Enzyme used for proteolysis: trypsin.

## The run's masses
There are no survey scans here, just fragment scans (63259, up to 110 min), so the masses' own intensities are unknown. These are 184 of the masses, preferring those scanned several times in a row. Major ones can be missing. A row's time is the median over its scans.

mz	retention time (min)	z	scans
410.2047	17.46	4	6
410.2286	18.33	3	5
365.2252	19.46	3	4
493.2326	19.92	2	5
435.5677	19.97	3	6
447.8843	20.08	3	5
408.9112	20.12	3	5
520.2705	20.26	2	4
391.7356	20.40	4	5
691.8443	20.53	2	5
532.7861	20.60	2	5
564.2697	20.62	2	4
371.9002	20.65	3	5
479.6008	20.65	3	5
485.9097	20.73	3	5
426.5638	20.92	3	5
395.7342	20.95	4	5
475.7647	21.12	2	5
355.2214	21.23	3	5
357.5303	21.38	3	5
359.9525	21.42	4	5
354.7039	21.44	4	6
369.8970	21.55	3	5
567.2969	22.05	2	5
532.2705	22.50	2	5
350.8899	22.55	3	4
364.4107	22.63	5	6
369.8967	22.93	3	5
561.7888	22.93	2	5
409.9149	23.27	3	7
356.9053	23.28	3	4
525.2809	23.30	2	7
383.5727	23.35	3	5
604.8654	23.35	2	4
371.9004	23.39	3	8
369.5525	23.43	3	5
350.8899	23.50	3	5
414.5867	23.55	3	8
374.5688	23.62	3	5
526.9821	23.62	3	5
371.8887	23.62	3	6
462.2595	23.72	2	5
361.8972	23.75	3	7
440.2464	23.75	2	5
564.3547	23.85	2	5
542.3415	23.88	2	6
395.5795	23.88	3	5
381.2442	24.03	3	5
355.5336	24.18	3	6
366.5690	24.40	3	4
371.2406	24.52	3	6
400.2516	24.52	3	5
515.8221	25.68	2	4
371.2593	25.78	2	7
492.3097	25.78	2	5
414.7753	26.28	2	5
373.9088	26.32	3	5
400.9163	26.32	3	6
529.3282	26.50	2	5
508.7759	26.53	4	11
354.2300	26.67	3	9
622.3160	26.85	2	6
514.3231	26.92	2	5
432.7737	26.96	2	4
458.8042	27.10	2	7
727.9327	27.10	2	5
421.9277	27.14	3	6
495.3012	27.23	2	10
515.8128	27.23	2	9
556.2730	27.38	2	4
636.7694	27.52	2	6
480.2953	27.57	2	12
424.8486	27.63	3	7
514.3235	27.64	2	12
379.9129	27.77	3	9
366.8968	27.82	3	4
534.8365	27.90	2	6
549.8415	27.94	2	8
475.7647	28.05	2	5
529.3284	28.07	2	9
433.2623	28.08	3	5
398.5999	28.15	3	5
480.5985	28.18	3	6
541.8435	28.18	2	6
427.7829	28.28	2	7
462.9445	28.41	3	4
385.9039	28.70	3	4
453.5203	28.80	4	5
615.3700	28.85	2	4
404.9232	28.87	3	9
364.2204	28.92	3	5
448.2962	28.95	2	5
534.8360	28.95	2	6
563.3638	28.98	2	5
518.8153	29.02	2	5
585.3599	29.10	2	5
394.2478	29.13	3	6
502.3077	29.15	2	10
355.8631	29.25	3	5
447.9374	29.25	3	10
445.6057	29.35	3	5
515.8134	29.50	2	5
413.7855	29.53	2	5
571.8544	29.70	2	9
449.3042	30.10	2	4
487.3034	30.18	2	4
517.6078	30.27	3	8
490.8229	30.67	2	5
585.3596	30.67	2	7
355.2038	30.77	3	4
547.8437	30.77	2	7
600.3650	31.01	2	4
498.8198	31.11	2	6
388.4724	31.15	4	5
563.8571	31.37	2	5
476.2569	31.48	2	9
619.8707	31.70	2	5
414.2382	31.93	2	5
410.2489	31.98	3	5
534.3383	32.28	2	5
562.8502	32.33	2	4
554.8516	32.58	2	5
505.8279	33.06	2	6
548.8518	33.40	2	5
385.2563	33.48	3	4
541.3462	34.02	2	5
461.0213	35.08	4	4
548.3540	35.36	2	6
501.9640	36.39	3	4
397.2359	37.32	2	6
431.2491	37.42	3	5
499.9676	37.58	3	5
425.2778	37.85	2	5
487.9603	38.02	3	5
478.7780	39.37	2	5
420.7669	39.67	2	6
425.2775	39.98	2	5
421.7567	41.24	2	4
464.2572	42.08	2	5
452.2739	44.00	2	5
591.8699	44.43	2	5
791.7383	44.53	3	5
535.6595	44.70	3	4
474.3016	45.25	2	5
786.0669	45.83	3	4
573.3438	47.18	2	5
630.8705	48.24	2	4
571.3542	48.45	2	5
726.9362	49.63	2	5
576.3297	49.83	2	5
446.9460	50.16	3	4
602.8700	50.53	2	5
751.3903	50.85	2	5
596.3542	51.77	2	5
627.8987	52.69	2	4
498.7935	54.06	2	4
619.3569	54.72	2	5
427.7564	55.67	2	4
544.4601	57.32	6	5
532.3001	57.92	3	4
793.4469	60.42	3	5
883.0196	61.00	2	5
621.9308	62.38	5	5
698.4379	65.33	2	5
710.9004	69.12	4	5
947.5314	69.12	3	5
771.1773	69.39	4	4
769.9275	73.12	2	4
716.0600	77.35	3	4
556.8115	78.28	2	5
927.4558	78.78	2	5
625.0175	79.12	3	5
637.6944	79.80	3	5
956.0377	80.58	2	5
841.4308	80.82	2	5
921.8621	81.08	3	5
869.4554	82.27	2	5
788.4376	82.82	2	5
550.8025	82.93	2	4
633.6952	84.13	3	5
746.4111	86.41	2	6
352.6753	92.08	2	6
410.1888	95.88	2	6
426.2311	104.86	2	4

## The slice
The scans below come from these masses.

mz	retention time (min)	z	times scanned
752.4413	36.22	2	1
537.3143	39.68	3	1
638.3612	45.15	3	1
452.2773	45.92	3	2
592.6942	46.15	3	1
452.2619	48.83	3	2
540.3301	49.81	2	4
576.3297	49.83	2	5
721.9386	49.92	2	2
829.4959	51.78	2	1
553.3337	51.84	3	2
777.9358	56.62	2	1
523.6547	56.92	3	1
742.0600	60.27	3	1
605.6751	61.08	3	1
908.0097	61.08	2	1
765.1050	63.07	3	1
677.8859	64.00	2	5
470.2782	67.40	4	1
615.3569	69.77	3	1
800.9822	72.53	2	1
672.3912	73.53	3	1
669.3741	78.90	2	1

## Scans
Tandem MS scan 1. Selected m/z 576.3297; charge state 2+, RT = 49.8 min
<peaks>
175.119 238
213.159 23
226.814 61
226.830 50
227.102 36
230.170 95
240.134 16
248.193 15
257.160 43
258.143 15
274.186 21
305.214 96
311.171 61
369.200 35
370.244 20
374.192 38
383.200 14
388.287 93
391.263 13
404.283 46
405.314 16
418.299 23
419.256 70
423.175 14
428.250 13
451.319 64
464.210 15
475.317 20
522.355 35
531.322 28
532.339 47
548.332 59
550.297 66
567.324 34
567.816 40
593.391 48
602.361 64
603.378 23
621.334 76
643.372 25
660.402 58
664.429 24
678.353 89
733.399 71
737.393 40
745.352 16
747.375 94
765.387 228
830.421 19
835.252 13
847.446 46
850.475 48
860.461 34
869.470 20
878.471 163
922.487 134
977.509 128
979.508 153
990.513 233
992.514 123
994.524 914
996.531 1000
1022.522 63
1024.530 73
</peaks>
Candidate: (+304.21)-NMAGSLVR, 99%
Fragment assignments:
y1	175.119
b5	765.387
b6	878.471
tag ion	305.214
b5-H2O	747.375
b4	678.353
b3	621.334
y7	733.399
b1	419.256
b2	550.297
y6	602.361
a6	850.475
y2-NH3	257.160
parent-NH3++	567.816
a5	737.393
parent-H2O++	567.324
b6-H2O	860.461
y5	531.322
y2	274.186
y3-NH3	370.244
internal-GSL-H2O	240.134
internal-GSL	258.143
a1	391.263

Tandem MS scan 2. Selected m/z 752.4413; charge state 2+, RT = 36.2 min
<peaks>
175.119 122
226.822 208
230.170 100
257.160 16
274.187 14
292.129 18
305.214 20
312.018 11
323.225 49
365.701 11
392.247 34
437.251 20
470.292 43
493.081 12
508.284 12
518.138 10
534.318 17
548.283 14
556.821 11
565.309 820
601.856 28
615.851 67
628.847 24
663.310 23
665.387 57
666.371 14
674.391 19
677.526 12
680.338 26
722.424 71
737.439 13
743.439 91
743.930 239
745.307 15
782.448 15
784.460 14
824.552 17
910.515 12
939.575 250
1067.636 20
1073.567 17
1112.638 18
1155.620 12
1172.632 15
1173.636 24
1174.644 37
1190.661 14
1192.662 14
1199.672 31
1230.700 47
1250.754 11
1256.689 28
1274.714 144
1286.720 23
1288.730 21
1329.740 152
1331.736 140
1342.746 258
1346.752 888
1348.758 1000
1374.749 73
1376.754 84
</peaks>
Candidate: (+304.21)-SK(+304.21)DGAYVR, 99%
Fragment assignments:
y5	565.309
b3	939.575
parent-NH3++	743.930
y1	175.119
parent-H2O++	743.439
b6++	615.851
b7++	665.387
b6	1230.700
b1	392.247
y6	680.338
y6-NH3	663.310
b5	1067.636
tag ion	305.214
y3	437.251
internal-GAY	292.129
y7	1112.638
b5++	534.318
b2	824.552
y2-NH3	257.160
y2	274.187
y5-NH3	548.283
y4	508.284
y7++	556.821

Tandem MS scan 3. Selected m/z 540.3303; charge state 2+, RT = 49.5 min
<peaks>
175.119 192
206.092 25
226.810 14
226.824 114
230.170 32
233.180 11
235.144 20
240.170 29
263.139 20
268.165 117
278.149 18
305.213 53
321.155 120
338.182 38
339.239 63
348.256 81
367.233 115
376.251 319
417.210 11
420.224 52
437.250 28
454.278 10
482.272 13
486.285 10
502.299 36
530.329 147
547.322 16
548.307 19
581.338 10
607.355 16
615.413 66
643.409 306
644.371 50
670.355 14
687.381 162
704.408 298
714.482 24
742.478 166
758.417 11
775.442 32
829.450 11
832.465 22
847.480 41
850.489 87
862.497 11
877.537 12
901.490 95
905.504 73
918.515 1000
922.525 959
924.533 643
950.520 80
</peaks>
Candidate: (+304.21)-APGIVYR, 99%
Fragment assignments:
b1	376.251
b4	643.409
y6	704.408
y1	175.119
b5	742.478
y6-NH3	687.381
b3	530.329
y2-NH3	321.155
internal-PGI	268.165
internal-PGIV	367.233
a1	348.256
a4	615.413
tag ion	305.213
y3-NH3	420.224
y2	338.182
y3	437.250
a5	714.482
y5	607.355

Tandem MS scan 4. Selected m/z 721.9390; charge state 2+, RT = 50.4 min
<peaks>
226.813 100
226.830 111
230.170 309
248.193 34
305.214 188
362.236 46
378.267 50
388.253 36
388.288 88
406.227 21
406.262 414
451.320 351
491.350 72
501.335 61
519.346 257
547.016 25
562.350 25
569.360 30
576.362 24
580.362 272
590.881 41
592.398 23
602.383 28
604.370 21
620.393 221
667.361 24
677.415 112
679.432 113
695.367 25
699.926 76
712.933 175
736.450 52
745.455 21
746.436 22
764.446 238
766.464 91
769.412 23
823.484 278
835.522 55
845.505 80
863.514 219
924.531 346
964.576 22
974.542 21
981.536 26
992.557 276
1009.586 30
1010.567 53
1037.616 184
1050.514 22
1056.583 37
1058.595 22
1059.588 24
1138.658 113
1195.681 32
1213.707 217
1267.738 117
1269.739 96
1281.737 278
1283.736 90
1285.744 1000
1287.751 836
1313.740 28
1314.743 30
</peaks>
Candidate: (+304.21)-TITGSVEK(+304.21), 99%
Fragment assignments:
b1	406.262
y1	451.320
y6	924.531
y5	823.484
b7	992.557
y2	580.362
b2	519.346
b5	764.446
b3	620.393
b6	863.514
tag ion	305.214
y7	1037.616
parent-H2O++	712.933
y3	679.432
b4	677.415
y4	766.464
b6-H2O	845.505
a2	491.350
b2-H2O	501.335
a6	835.522
a5	736.450
a1	378.267
b3-H2O	602.383
y2-H2O	562.350
a3	592.398
b5-H2O	746.436
b7-H2O	974.542

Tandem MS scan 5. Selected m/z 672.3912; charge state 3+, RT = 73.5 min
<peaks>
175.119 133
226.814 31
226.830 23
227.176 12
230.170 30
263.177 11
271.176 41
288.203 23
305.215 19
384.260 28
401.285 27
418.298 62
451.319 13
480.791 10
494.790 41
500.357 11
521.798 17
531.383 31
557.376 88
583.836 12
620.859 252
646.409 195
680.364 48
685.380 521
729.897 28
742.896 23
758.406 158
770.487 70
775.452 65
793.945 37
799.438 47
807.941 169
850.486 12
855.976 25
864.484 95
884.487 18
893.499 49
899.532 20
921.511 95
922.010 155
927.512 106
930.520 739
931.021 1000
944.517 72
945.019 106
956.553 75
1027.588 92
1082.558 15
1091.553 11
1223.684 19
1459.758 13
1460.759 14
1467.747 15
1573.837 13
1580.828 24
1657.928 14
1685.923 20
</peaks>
Candidate: (+304.21)-LLDEGRAGENVGVLLR, 99%
Fragment assignments:
y13++	685.380
y12++	620.859
b3	646.409
b13++	807.941
b12++	758.406
y1	175.119
b14++	864.484
y10	1027.588
y5	557.376
y9	956.553
y7	770.487
b4	775.452
b1	418.298
b10++	680.364
y15++	799.438
y2-NH3	271.176
b6++	494.790
b2	531.383
b11++	729.897
y3-NH3	384.260
y3	401.285
b14-NH3++	855.976
y15-NH3	1580.828
y2	288.203
y14++	742.896
y8	899.532
y12-NH3	1223.684
tag ion	305.215
b7-NH3++	521.798
y14-NH3	1467.747
y11-NH3++	583.836
internal-LL	227.176
y4	500.357

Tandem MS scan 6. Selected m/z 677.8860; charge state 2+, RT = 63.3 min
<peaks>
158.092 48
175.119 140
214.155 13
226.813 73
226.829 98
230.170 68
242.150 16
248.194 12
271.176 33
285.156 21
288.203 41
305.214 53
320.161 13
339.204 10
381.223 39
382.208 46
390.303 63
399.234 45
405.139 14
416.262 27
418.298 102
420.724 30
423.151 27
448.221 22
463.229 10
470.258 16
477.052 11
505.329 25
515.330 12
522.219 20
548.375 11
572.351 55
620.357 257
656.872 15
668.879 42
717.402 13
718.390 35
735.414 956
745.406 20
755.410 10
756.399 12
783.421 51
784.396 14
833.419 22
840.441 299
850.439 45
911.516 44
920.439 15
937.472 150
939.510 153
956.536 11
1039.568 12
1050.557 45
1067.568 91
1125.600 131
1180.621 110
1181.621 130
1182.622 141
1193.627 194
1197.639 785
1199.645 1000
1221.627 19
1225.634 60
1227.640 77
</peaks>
Candidate: (+304.21)-LSDYGVQLR, 99%
Fragment assignments:
y6	735.414
b5	840.441
b3	620.357
b6	939.510
y8	937.472
y1	175.119
b1	418.298
b7	1067.568
a1	390.303
y5	572.351
tag ion	305.214
b4	783.421
y1-NH3	158.092
y3-NH3	399.234
y7	850.439
a6	911.516
parent-H2O++	668.879
y2	288.203
y6-NH3	718.390
y2-NH3	271.176
y3	416.262
internal-SDYG	423.151
b2	505.329
internal-YGVQ	448.221
y7-NH3	833.419
internal-GVQ	285.156
internal-QL	242.150
y8-NH3	920.439
internal-QL-CO	214.155
internal-YGV	320.161
a7	1039.568
y4	515.330

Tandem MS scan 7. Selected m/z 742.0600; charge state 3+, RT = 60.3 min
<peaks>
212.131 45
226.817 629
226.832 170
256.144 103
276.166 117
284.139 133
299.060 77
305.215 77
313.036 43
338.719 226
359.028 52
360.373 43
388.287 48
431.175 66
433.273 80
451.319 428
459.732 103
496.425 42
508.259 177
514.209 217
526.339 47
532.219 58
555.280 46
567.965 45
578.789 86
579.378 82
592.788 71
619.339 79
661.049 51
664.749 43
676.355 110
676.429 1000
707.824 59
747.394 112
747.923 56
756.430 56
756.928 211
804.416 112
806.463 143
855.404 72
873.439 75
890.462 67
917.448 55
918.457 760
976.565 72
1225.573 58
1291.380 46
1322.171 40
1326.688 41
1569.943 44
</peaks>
Candidate: (+304.21)-QADGAGNPWM(+15.99)TVPQK(+304.21), 99%
Fragment assignments:
y3	676.429
b7	918.457
y1	451.319
y3++	338.719
internal-PW	284.139
b6	804.416
b5	747.394
b4	676.355
internal-PW-CO	256.144
y2	579.378
b1	433.273
b3	619.339
tag ion	305.215
a7	890.462
internal-PWM(+15.99)	431.175
internal-PWM(+15.99)T	532.219

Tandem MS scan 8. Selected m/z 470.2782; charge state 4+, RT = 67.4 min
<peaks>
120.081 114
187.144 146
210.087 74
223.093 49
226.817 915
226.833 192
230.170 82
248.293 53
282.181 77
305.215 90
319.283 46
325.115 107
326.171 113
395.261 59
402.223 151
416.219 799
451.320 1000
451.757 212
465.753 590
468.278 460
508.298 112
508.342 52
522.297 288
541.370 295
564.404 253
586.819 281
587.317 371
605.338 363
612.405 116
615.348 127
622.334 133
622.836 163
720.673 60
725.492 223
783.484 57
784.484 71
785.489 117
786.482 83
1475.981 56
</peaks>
Candidate: (+304.21)-YHPEVIEAALK(+304.21), 99%
Fragment assignments:
y1	451.320
b4++	416.219
b5++	465.753
b1	468.278
b7++ iso1	587.317
b2	605.338
b6++	522.297
b7++	586.819
y2	564.404
b8++ iso1	622.836
b8++	622.334
internal-PEV	326.171
tag ion	305.215

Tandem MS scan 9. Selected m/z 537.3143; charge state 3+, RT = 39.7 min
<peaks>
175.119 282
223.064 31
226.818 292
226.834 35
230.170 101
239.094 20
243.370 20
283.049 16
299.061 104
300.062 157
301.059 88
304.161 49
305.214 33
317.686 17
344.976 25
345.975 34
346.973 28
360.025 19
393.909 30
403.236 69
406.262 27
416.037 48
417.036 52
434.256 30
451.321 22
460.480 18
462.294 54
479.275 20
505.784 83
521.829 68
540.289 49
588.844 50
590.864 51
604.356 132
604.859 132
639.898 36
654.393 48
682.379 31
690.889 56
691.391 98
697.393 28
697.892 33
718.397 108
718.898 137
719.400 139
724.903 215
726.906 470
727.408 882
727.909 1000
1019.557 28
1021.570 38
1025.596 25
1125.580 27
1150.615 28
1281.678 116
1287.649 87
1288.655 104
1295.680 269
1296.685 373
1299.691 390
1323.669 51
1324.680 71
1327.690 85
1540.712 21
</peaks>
Candidate: (+304.21)-EK(+304.21)GFHVER, 90%
Fragment assignments:
y1	175.119
b5++ iso1	604.859
b5++	604.356
b3++	462.294
y7++	588.844
y2	304.161
y4	540.289
tag ion	305.214
b1	434.256
a1	406.262

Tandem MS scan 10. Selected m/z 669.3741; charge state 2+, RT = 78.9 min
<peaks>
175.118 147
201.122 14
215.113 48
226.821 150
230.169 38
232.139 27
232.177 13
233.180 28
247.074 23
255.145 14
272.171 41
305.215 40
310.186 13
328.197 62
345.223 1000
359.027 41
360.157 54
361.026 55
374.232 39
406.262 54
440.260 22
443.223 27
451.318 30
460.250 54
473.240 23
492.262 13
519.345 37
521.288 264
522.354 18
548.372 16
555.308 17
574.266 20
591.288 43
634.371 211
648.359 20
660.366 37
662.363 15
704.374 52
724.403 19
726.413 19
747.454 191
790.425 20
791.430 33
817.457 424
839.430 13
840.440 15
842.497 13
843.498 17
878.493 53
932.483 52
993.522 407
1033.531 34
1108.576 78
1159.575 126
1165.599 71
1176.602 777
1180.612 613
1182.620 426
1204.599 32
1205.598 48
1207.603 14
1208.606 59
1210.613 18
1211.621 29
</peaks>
Candidate: (+304.21)-TDILMDLGR, 99%
Fragment assignments:
y3	345.223
y7	817.457
b6	993.522
b2	521.288
b3	634.371
b4	747.454
y1	175.118
y3-NH3	328.197
y4	460.250
internal-LMD	360.157
b1	406.262
b5	878.493
y8	932.483
y6	704.374
y2-NH3	215.113
y5	591.288
tag ion	305.215
parent-H2O++	660.366
y4-NH3	443.223
y2	232.139
internal-DILM	473.240
internal-MD	247.074
y5-NH3	574.266

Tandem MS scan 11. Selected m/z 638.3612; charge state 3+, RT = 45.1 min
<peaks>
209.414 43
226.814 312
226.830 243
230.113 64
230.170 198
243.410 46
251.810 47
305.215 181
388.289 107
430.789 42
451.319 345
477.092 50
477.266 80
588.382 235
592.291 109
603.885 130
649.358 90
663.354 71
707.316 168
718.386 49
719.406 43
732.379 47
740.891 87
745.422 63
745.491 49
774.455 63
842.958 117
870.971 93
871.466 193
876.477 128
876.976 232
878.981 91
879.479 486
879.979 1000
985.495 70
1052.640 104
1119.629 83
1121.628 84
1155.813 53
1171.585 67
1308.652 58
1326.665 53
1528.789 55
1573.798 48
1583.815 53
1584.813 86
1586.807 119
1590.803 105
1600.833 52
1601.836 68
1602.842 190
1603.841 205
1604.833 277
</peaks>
Candidate: (+304.21)-GDDDK(+304.21)WHK(+304.21), 99%
Fragment assignments:
y1	451.319
y2	588.382
tag ion	305.215
b4	707.316
y4++	603.885
b3	592.291
b2	477.266
b6++	663.354
y3	774.455

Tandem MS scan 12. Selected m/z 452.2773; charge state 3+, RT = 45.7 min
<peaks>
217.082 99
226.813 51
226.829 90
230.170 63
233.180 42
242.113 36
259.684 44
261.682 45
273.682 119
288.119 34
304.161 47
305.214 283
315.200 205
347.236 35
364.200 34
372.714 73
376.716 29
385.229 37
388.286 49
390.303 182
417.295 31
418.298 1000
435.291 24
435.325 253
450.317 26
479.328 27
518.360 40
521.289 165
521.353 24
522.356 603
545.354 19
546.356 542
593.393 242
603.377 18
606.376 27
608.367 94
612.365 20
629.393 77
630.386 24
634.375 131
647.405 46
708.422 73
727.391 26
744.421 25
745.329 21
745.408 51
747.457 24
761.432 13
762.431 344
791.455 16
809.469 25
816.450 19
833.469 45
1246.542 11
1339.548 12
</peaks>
Candidate: (+304.21)-LQTDAAK(+304.21), 99%
Fragment assignments:
b1	418.298
y2	522.356
b2	546.356
b4	762.431
tag ion	305.214
y3	593.393
a1	390.303
internal-TD	217.082
b3-H2O	629.393
y4	708.422
b4-NH3	745.408
b3	647.405
y2++	261.682
b5	833.469
a2	518.360
internal-TDA	288.119
b4-H2O	744.421
y5	809.469
y5-H2O	791.455

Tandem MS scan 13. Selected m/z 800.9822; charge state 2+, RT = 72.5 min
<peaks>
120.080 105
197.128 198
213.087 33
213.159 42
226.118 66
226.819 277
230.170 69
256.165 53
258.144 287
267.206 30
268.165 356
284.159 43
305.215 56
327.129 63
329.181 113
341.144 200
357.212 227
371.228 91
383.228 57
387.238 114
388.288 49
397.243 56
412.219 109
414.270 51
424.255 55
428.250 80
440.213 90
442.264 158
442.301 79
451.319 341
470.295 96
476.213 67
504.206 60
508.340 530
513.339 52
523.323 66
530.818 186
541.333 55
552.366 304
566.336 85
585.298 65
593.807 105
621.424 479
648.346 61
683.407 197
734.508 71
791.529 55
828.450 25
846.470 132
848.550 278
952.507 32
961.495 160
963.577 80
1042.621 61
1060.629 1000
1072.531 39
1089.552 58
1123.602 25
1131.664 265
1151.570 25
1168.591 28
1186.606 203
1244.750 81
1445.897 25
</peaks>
Candidate: TGVVLAPDGGILGK(+304.21), 99%
Fragment assignments:
y8	1060.629
y2	508.340
y3	621.424
y1	451.319
b3	258.144
y6	848.550
y9	1131.664
b4	357.212
internal-APDG	341.144
y8++	530.818
b5	470.295
internal-PDGGI	440.213
y9++	566.336
y10	1244.750
y7	963.577
a5	442.301
y4	734.508
b6-H2O	523.323
internal-PDGG	327.129
y8-H2O	1042.621
tag ion	305.215
b6	541.333
y5	791.529
internal-GVV	256.165
a6	513.339
internal-VL	213.159
internal-PD	213.087

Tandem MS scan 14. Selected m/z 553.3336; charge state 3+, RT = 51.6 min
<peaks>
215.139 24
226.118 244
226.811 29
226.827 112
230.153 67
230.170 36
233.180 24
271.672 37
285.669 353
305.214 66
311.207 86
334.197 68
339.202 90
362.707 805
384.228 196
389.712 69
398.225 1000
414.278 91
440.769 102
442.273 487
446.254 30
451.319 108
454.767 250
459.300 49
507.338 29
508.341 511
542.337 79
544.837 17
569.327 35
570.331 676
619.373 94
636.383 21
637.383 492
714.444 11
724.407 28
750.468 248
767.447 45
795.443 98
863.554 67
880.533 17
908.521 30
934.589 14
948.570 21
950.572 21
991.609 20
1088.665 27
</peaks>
Candidate: (+304.21)-HQPGALLEGK(+304.21), 99%
Fragment assignments:
b5++	398.225
b4++	362.707
b2	570.331
y2	508.341
y3	637.383
b1	442.273
b2++	285.669
b6++	454.767
y4	750.468
internal-QP	226.118
y1	451.319
b5	795.443
y3-H2O	619.373
a1	414.278
internal-PGAL	339.202
a2	542.337
b5-NH3++	389.712
b3++	334.197
y5	863.554
tag ion	305.214
a5	767.447
b6-NH3++	446.254
b6	908.521
b4	724.407
y8	1088.665
y7	991.609
a6	880.533
y8++	544.837
y6	934.589

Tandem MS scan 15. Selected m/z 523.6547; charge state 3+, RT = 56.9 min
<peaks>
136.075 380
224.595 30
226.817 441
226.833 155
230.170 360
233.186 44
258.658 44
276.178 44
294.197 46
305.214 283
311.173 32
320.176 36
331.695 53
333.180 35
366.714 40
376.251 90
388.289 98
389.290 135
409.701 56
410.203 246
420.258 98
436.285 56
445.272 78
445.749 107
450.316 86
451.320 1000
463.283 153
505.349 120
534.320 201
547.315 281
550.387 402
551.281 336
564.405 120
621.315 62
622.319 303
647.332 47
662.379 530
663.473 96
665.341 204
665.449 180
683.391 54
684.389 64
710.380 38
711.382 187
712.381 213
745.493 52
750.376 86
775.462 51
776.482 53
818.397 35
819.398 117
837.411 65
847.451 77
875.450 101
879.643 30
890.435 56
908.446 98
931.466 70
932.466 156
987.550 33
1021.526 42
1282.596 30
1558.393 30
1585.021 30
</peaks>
Candidate: (+304.21)-ASAQLETIK(+304.21), 99%
Fragment assignments:
y1	451.320
b4	662.379
tag ion	305.214
b3	534.320
y3	665.449
b2	463.283
y2	564.405
b1	376.251
b2-H2O	445.272
y4-H2O	776.482
b5	775.462
b7-H2O	987.550

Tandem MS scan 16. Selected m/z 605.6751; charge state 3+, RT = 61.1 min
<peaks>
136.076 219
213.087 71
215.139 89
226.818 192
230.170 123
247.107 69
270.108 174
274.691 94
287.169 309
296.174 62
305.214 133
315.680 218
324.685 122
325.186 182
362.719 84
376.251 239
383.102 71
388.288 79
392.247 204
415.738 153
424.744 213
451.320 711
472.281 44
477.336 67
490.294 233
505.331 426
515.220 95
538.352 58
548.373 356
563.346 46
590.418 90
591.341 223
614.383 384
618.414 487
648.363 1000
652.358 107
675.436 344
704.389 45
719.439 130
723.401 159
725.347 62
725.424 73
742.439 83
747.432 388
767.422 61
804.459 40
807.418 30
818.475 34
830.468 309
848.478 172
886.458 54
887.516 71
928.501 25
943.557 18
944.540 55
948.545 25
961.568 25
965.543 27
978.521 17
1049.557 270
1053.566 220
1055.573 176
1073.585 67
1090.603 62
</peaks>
Candidate: (+304.21)-SLIGPDGEQYK(+304.21), 99%
Fragment assignments:
y1	451.320
b3	618.414
b2	505.331
y2	614.383
b4	675.436
Imm-Y	136.076
b1	392.247
b8-H2O	1055.573
internal-GPD	270.108
tag ion	305.214
a3	590.418
y3	742.439
b6	887.516
a2	477.336
b8	1073.585
b7	944.540
y5	928.501

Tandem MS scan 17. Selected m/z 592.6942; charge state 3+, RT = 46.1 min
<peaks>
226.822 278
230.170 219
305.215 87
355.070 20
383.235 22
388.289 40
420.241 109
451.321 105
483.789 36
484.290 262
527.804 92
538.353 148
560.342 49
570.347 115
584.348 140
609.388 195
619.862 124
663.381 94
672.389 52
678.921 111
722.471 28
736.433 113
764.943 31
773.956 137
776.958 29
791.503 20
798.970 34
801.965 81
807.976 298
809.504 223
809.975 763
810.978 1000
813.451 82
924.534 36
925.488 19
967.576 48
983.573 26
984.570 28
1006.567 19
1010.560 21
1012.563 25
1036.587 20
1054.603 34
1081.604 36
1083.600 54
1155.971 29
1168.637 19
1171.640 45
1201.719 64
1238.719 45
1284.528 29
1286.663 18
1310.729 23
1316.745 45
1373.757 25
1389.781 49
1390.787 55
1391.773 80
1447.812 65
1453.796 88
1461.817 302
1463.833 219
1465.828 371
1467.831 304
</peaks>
Candidate: (+304.21)-DK(+304.21)DSLASK(+304.21), 99%
Fragment assignments:
b3++	484.290
y5	809.504
y3	609.388
y2	538.353
b5++	584.348
b6++	619.862
y7++	678.921
b1	420.241
y1	451.321
b7++	663.381
b4++	527.804
tag ion	305.215
b3	967.576
b6	1238.719
y6	924.534
b4	1054.603
y4	722.471
b4-H2O	1036.587
y5-H2O	791.503

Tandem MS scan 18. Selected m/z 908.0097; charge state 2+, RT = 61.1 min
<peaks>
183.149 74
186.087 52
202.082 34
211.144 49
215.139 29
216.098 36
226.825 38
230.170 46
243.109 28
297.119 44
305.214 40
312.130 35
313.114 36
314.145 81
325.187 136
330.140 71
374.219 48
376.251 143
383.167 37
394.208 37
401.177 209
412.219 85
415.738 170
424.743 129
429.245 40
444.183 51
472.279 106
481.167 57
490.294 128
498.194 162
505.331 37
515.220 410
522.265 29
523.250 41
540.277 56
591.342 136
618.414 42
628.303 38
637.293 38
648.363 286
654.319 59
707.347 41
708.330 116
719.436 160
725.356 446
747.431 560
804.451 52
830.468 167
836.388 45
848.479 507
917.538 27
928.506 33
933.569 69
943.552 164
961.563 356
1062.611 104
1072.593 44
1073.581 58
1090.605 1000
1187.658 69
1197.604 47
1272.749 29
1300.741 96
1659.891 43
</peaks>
The same neutral mass as scan 16, at another charge and at about the same time. Shared peaks include scan 16's b2, b3, b8 and y5.
Candidate: (+304.21)-SLIGPDGEQYK(+304.21), 90%
Fragment assignments:
b8	1073.581
y8	1197.604
b3	618.414
tag ion	305.214
b2	505.331
y5	928.506
y6++	522.265

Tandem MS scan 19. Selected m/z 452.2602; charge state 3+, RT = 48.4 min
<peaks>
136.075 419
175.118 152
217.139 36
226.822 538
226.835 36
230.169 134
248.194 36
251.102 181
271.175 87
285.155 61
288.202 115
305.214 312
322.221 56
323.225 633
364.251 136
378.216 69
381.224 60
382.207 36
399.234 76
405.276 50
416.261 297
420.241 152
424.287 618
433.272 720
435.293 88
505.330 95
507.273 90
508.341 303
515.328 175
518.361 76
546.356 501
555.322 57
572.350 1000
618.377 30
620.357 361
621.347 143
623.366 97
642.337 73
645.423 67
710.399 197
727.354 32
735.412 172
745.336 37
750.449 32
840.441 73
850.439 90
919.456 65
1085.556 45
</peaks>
The same neutral mass as scan 6, at another charge, but 15 min earlier. Recurring here: scan 6's b5, y1, y2, y3, y4, y5, y6 and y7.
Candidate: (+304.21)-LSDYGVQLR, 99%
Fragment assignments:
y5	572.350
Imm-Y	136.075
b3	620.357
tag ion	305.214
y3	416.261
y4	515.328
y6	735.412
y1	175.118
y2	288.202
b2	505.330
y7	850.439
y2-NH3	271.175
y3-NH3	399.234
b5	840.441
y8-H2O	919.456
internal-GVQ	285.155
y5-NH3	555.322

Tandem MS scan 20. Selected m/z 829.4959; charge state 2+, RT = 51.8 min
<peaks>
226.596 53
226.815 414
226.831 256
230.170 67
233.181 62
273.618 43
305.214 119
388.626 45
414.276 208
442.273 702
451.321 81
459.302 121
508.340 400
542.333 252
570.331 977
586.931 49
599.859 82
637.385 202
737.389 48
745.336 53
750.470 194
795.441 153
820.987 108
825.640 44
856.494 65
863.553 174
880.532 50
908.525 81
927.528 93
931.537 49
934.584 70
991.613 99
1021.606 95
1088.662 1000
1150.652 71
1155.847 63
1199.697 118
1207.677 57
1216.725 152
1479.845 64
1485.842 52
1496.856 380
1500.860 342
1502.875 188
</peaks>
Same neutral mass as scan 14, at another charge and at about the same time. The peaks in common include scan 14's y1, y2, y3, y4, y5, y6, y7 and y8.
Candidate: (+304.21)-HQPGALLEGK(+304.21), 99%
Fragment assignments:
y8	1088.662
b2	570.331
b1	442.273
y2	508.340
a2	542.333
a1	414.276
y3	637.385
y4	750.470
y5	863.553
b5	795.441
y9	1216.725
tag ion	305.214
y9-NH3	1199.697
parent-NH3++	820.987
y7	991.613
b7	1021.606
y9-H2O++	599.859
y1	451.321
b6	908.525
b8	1150.652
y6	934.584
b9	1207.677
a6	880.532

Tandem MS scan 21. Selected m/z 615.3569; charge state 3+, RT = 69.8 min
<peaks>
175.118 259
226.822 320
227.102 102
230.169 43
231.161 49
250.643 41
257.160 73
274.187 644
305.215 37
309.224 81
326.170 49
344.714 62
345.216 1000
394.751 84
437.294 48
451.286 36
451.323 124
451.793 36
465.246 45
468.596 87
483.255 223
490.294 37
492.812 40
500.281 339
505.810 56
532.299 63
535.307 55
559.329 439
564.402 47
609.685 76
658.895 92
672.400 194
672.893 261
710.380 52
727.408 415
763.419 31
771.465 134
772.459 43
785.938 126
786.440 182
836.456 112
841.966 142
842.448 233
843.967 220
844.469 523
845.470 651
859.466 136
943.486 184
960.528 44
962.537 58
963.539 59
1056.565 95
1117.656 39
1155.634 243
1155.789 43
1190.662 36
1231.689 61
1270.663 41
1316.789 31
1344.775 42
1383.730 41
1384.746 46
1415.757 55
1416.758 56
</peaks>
Candidate: (+304.21)-RIDVLTDNLPEVR, 99%
Fragment assignments:
b3++	345.216
y2	274.187
b7++	559.329
y6	727.408
y4	500.281
b9++	672.893
y1	175.118
y10	1155.634
y4-NH3	483.255
b3-NH3	672.400
y8	943.486
b11++ iso1	786.440
b4-NH3	771.465
b11++	785.938
internal-PE	227.102
y9	1056.565
b4++	394.751
parent-NH3+++	609.685
y2-NH3	257.160
b8	1231.689
y6-NH3	710.380
internal-PEV	326.170
b1++	231.161
b9	1344.775
y11	1270.663
y4++	250.643
b6-H2O++	492.812
b7	1117.656
tag ion	305.215
a9	1316.789

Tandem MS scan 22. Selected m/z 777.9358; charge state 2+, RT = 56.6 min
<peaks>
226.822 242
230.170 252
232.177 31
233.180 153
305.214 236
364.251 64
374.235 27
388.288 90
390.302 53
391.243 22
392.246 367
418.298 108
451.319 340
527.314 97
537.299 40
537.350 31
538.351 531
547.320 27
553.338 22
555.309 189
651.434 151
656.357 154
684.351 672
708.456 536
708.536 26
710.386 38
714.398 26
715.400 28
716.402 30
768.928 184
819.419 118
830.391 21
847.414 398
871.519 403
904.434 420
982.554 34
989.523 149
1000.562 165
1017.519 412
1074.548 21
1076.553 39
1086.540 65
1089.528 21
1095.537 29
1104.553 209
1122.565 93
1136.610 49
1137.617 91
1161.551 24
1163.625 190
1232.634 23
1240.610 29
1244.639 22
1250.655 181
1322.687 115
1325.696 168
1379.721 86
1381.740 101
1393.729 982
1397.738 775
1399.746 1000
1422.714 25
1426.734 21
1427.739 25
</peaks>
Candidate: (+304.21)-SYEYGLSK(+304.21), 99%
Fragment assignments:
b3	684.351
y4	708.456
y2	538.351
b5	904.434
b6	1017.519
y5	871.519
b4	847.414
b1	392.246
y1	451.319
tag ion	305.214
b7	1104.553
y7	1163.625
b2	555.309
parent-H2O++	768.928
y6	1000.562
a3	656.357
y3	651.434
a6	989.523
a4	819.419
a2	527.314
b7-H2O	1086.540
a1	364.251
b2-H2O	537.299
a7	1076.553
y6-H2O	982.554

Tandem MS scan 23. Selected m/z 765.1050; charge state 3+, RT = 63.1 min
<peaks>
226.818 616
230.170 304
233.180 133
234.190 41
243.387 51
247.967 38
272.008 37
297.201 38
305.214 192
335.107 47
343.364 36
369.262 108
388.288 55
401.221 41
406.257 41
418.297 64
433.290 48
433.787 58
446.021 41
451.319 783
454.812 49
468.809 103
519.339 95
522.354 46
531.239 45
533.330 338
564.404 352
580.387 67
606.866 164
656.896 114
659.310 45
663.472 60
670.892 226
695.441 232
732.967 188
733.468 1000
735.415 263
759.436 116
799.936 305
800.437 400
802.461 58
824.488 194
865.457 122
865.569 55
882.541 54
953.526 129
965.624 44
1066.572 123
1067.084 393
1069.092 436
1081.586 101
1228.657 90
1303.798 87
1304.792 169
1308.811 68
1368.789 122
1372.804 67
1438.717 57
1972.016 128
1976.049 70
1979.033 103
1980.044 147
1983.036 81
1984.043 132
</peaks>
Candidate: (+304.21)-K(+304.21)QAEFQEEMLK(+304.21), 99%
Fragment assignments:
y1	451.319
b8++ iso1	800.437
y2	564.404
b4++	533.330
b8++	799.936
b7++	735.415
y3	695.441
b6++	670.892
y4	824.488
tag ion	305.214
b5++	606.866
y5	953.526
b9++	865.457
parent-NH3+++	759.436
b1++	369.262
b3++	468.809
y6	1081.586
y7	1228.657
b2	865.569
b2++	433.290

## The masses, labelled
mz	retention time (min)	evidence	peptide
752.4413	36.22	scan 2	(+304.21)-SK(+304.21)DGAYVR
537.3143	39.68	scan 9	(+304.21)-EK(+304.21)GFHVER
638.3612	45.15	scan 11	(+304.21)-GDDDK(+304.21)WHK(+304.21)
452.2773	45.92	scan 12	(+304.21)-LQTDAAK(+304.21)
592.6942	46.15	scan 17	(+304.21)-DK(+304.21)DSLASK(+304.21)
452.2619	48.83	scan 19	(+304.21)-LSDYGVQLR
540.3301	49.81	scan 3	(+304.21)-APGIVYR
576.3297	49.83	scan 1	(+304.21)-NMAGSLVR
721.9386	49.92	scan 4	(+304.21)-TITGSVEK(+304.21)
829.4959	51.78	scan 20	(+304.21)-HQPGALLEGK(+304.21)
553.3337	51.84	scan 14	(+304.21)-HQPGALLEGK(+304.21)
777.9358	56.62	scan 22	(+304.21)-SYEYGLSK(+304.21)
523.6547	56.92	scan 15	(+304.21)-ASAQLETIK(+304.21)
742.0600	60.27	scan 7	(+304.21)-QADGAGNPWM(+15.99)TVPQK(+304.21)
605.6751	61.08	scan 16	(+304.21)-SLIGPDGEQYK(+304.21)
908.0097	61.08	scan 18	(+304.21)-SLIGPDGEQYK(+304.21)
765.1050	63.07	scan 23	(+304.21)-K(+304.21)QAEFQEEMLK(+304.21)
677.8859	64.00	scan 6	(+304.21)-LSDYGVQLR
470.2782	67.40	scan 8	(+304.21)-YHPEVIEAALK(+304.21)
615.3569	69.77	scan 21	(+304.21)-RIDVLTDNLPEVR
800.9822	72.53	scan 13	TGVVLAPDGGILGK(+304.21)
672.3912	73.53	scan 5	(+304.21)-LLDEGRAGENVGVLLR
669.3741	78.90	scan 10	(+304.21)-TDILMDLGR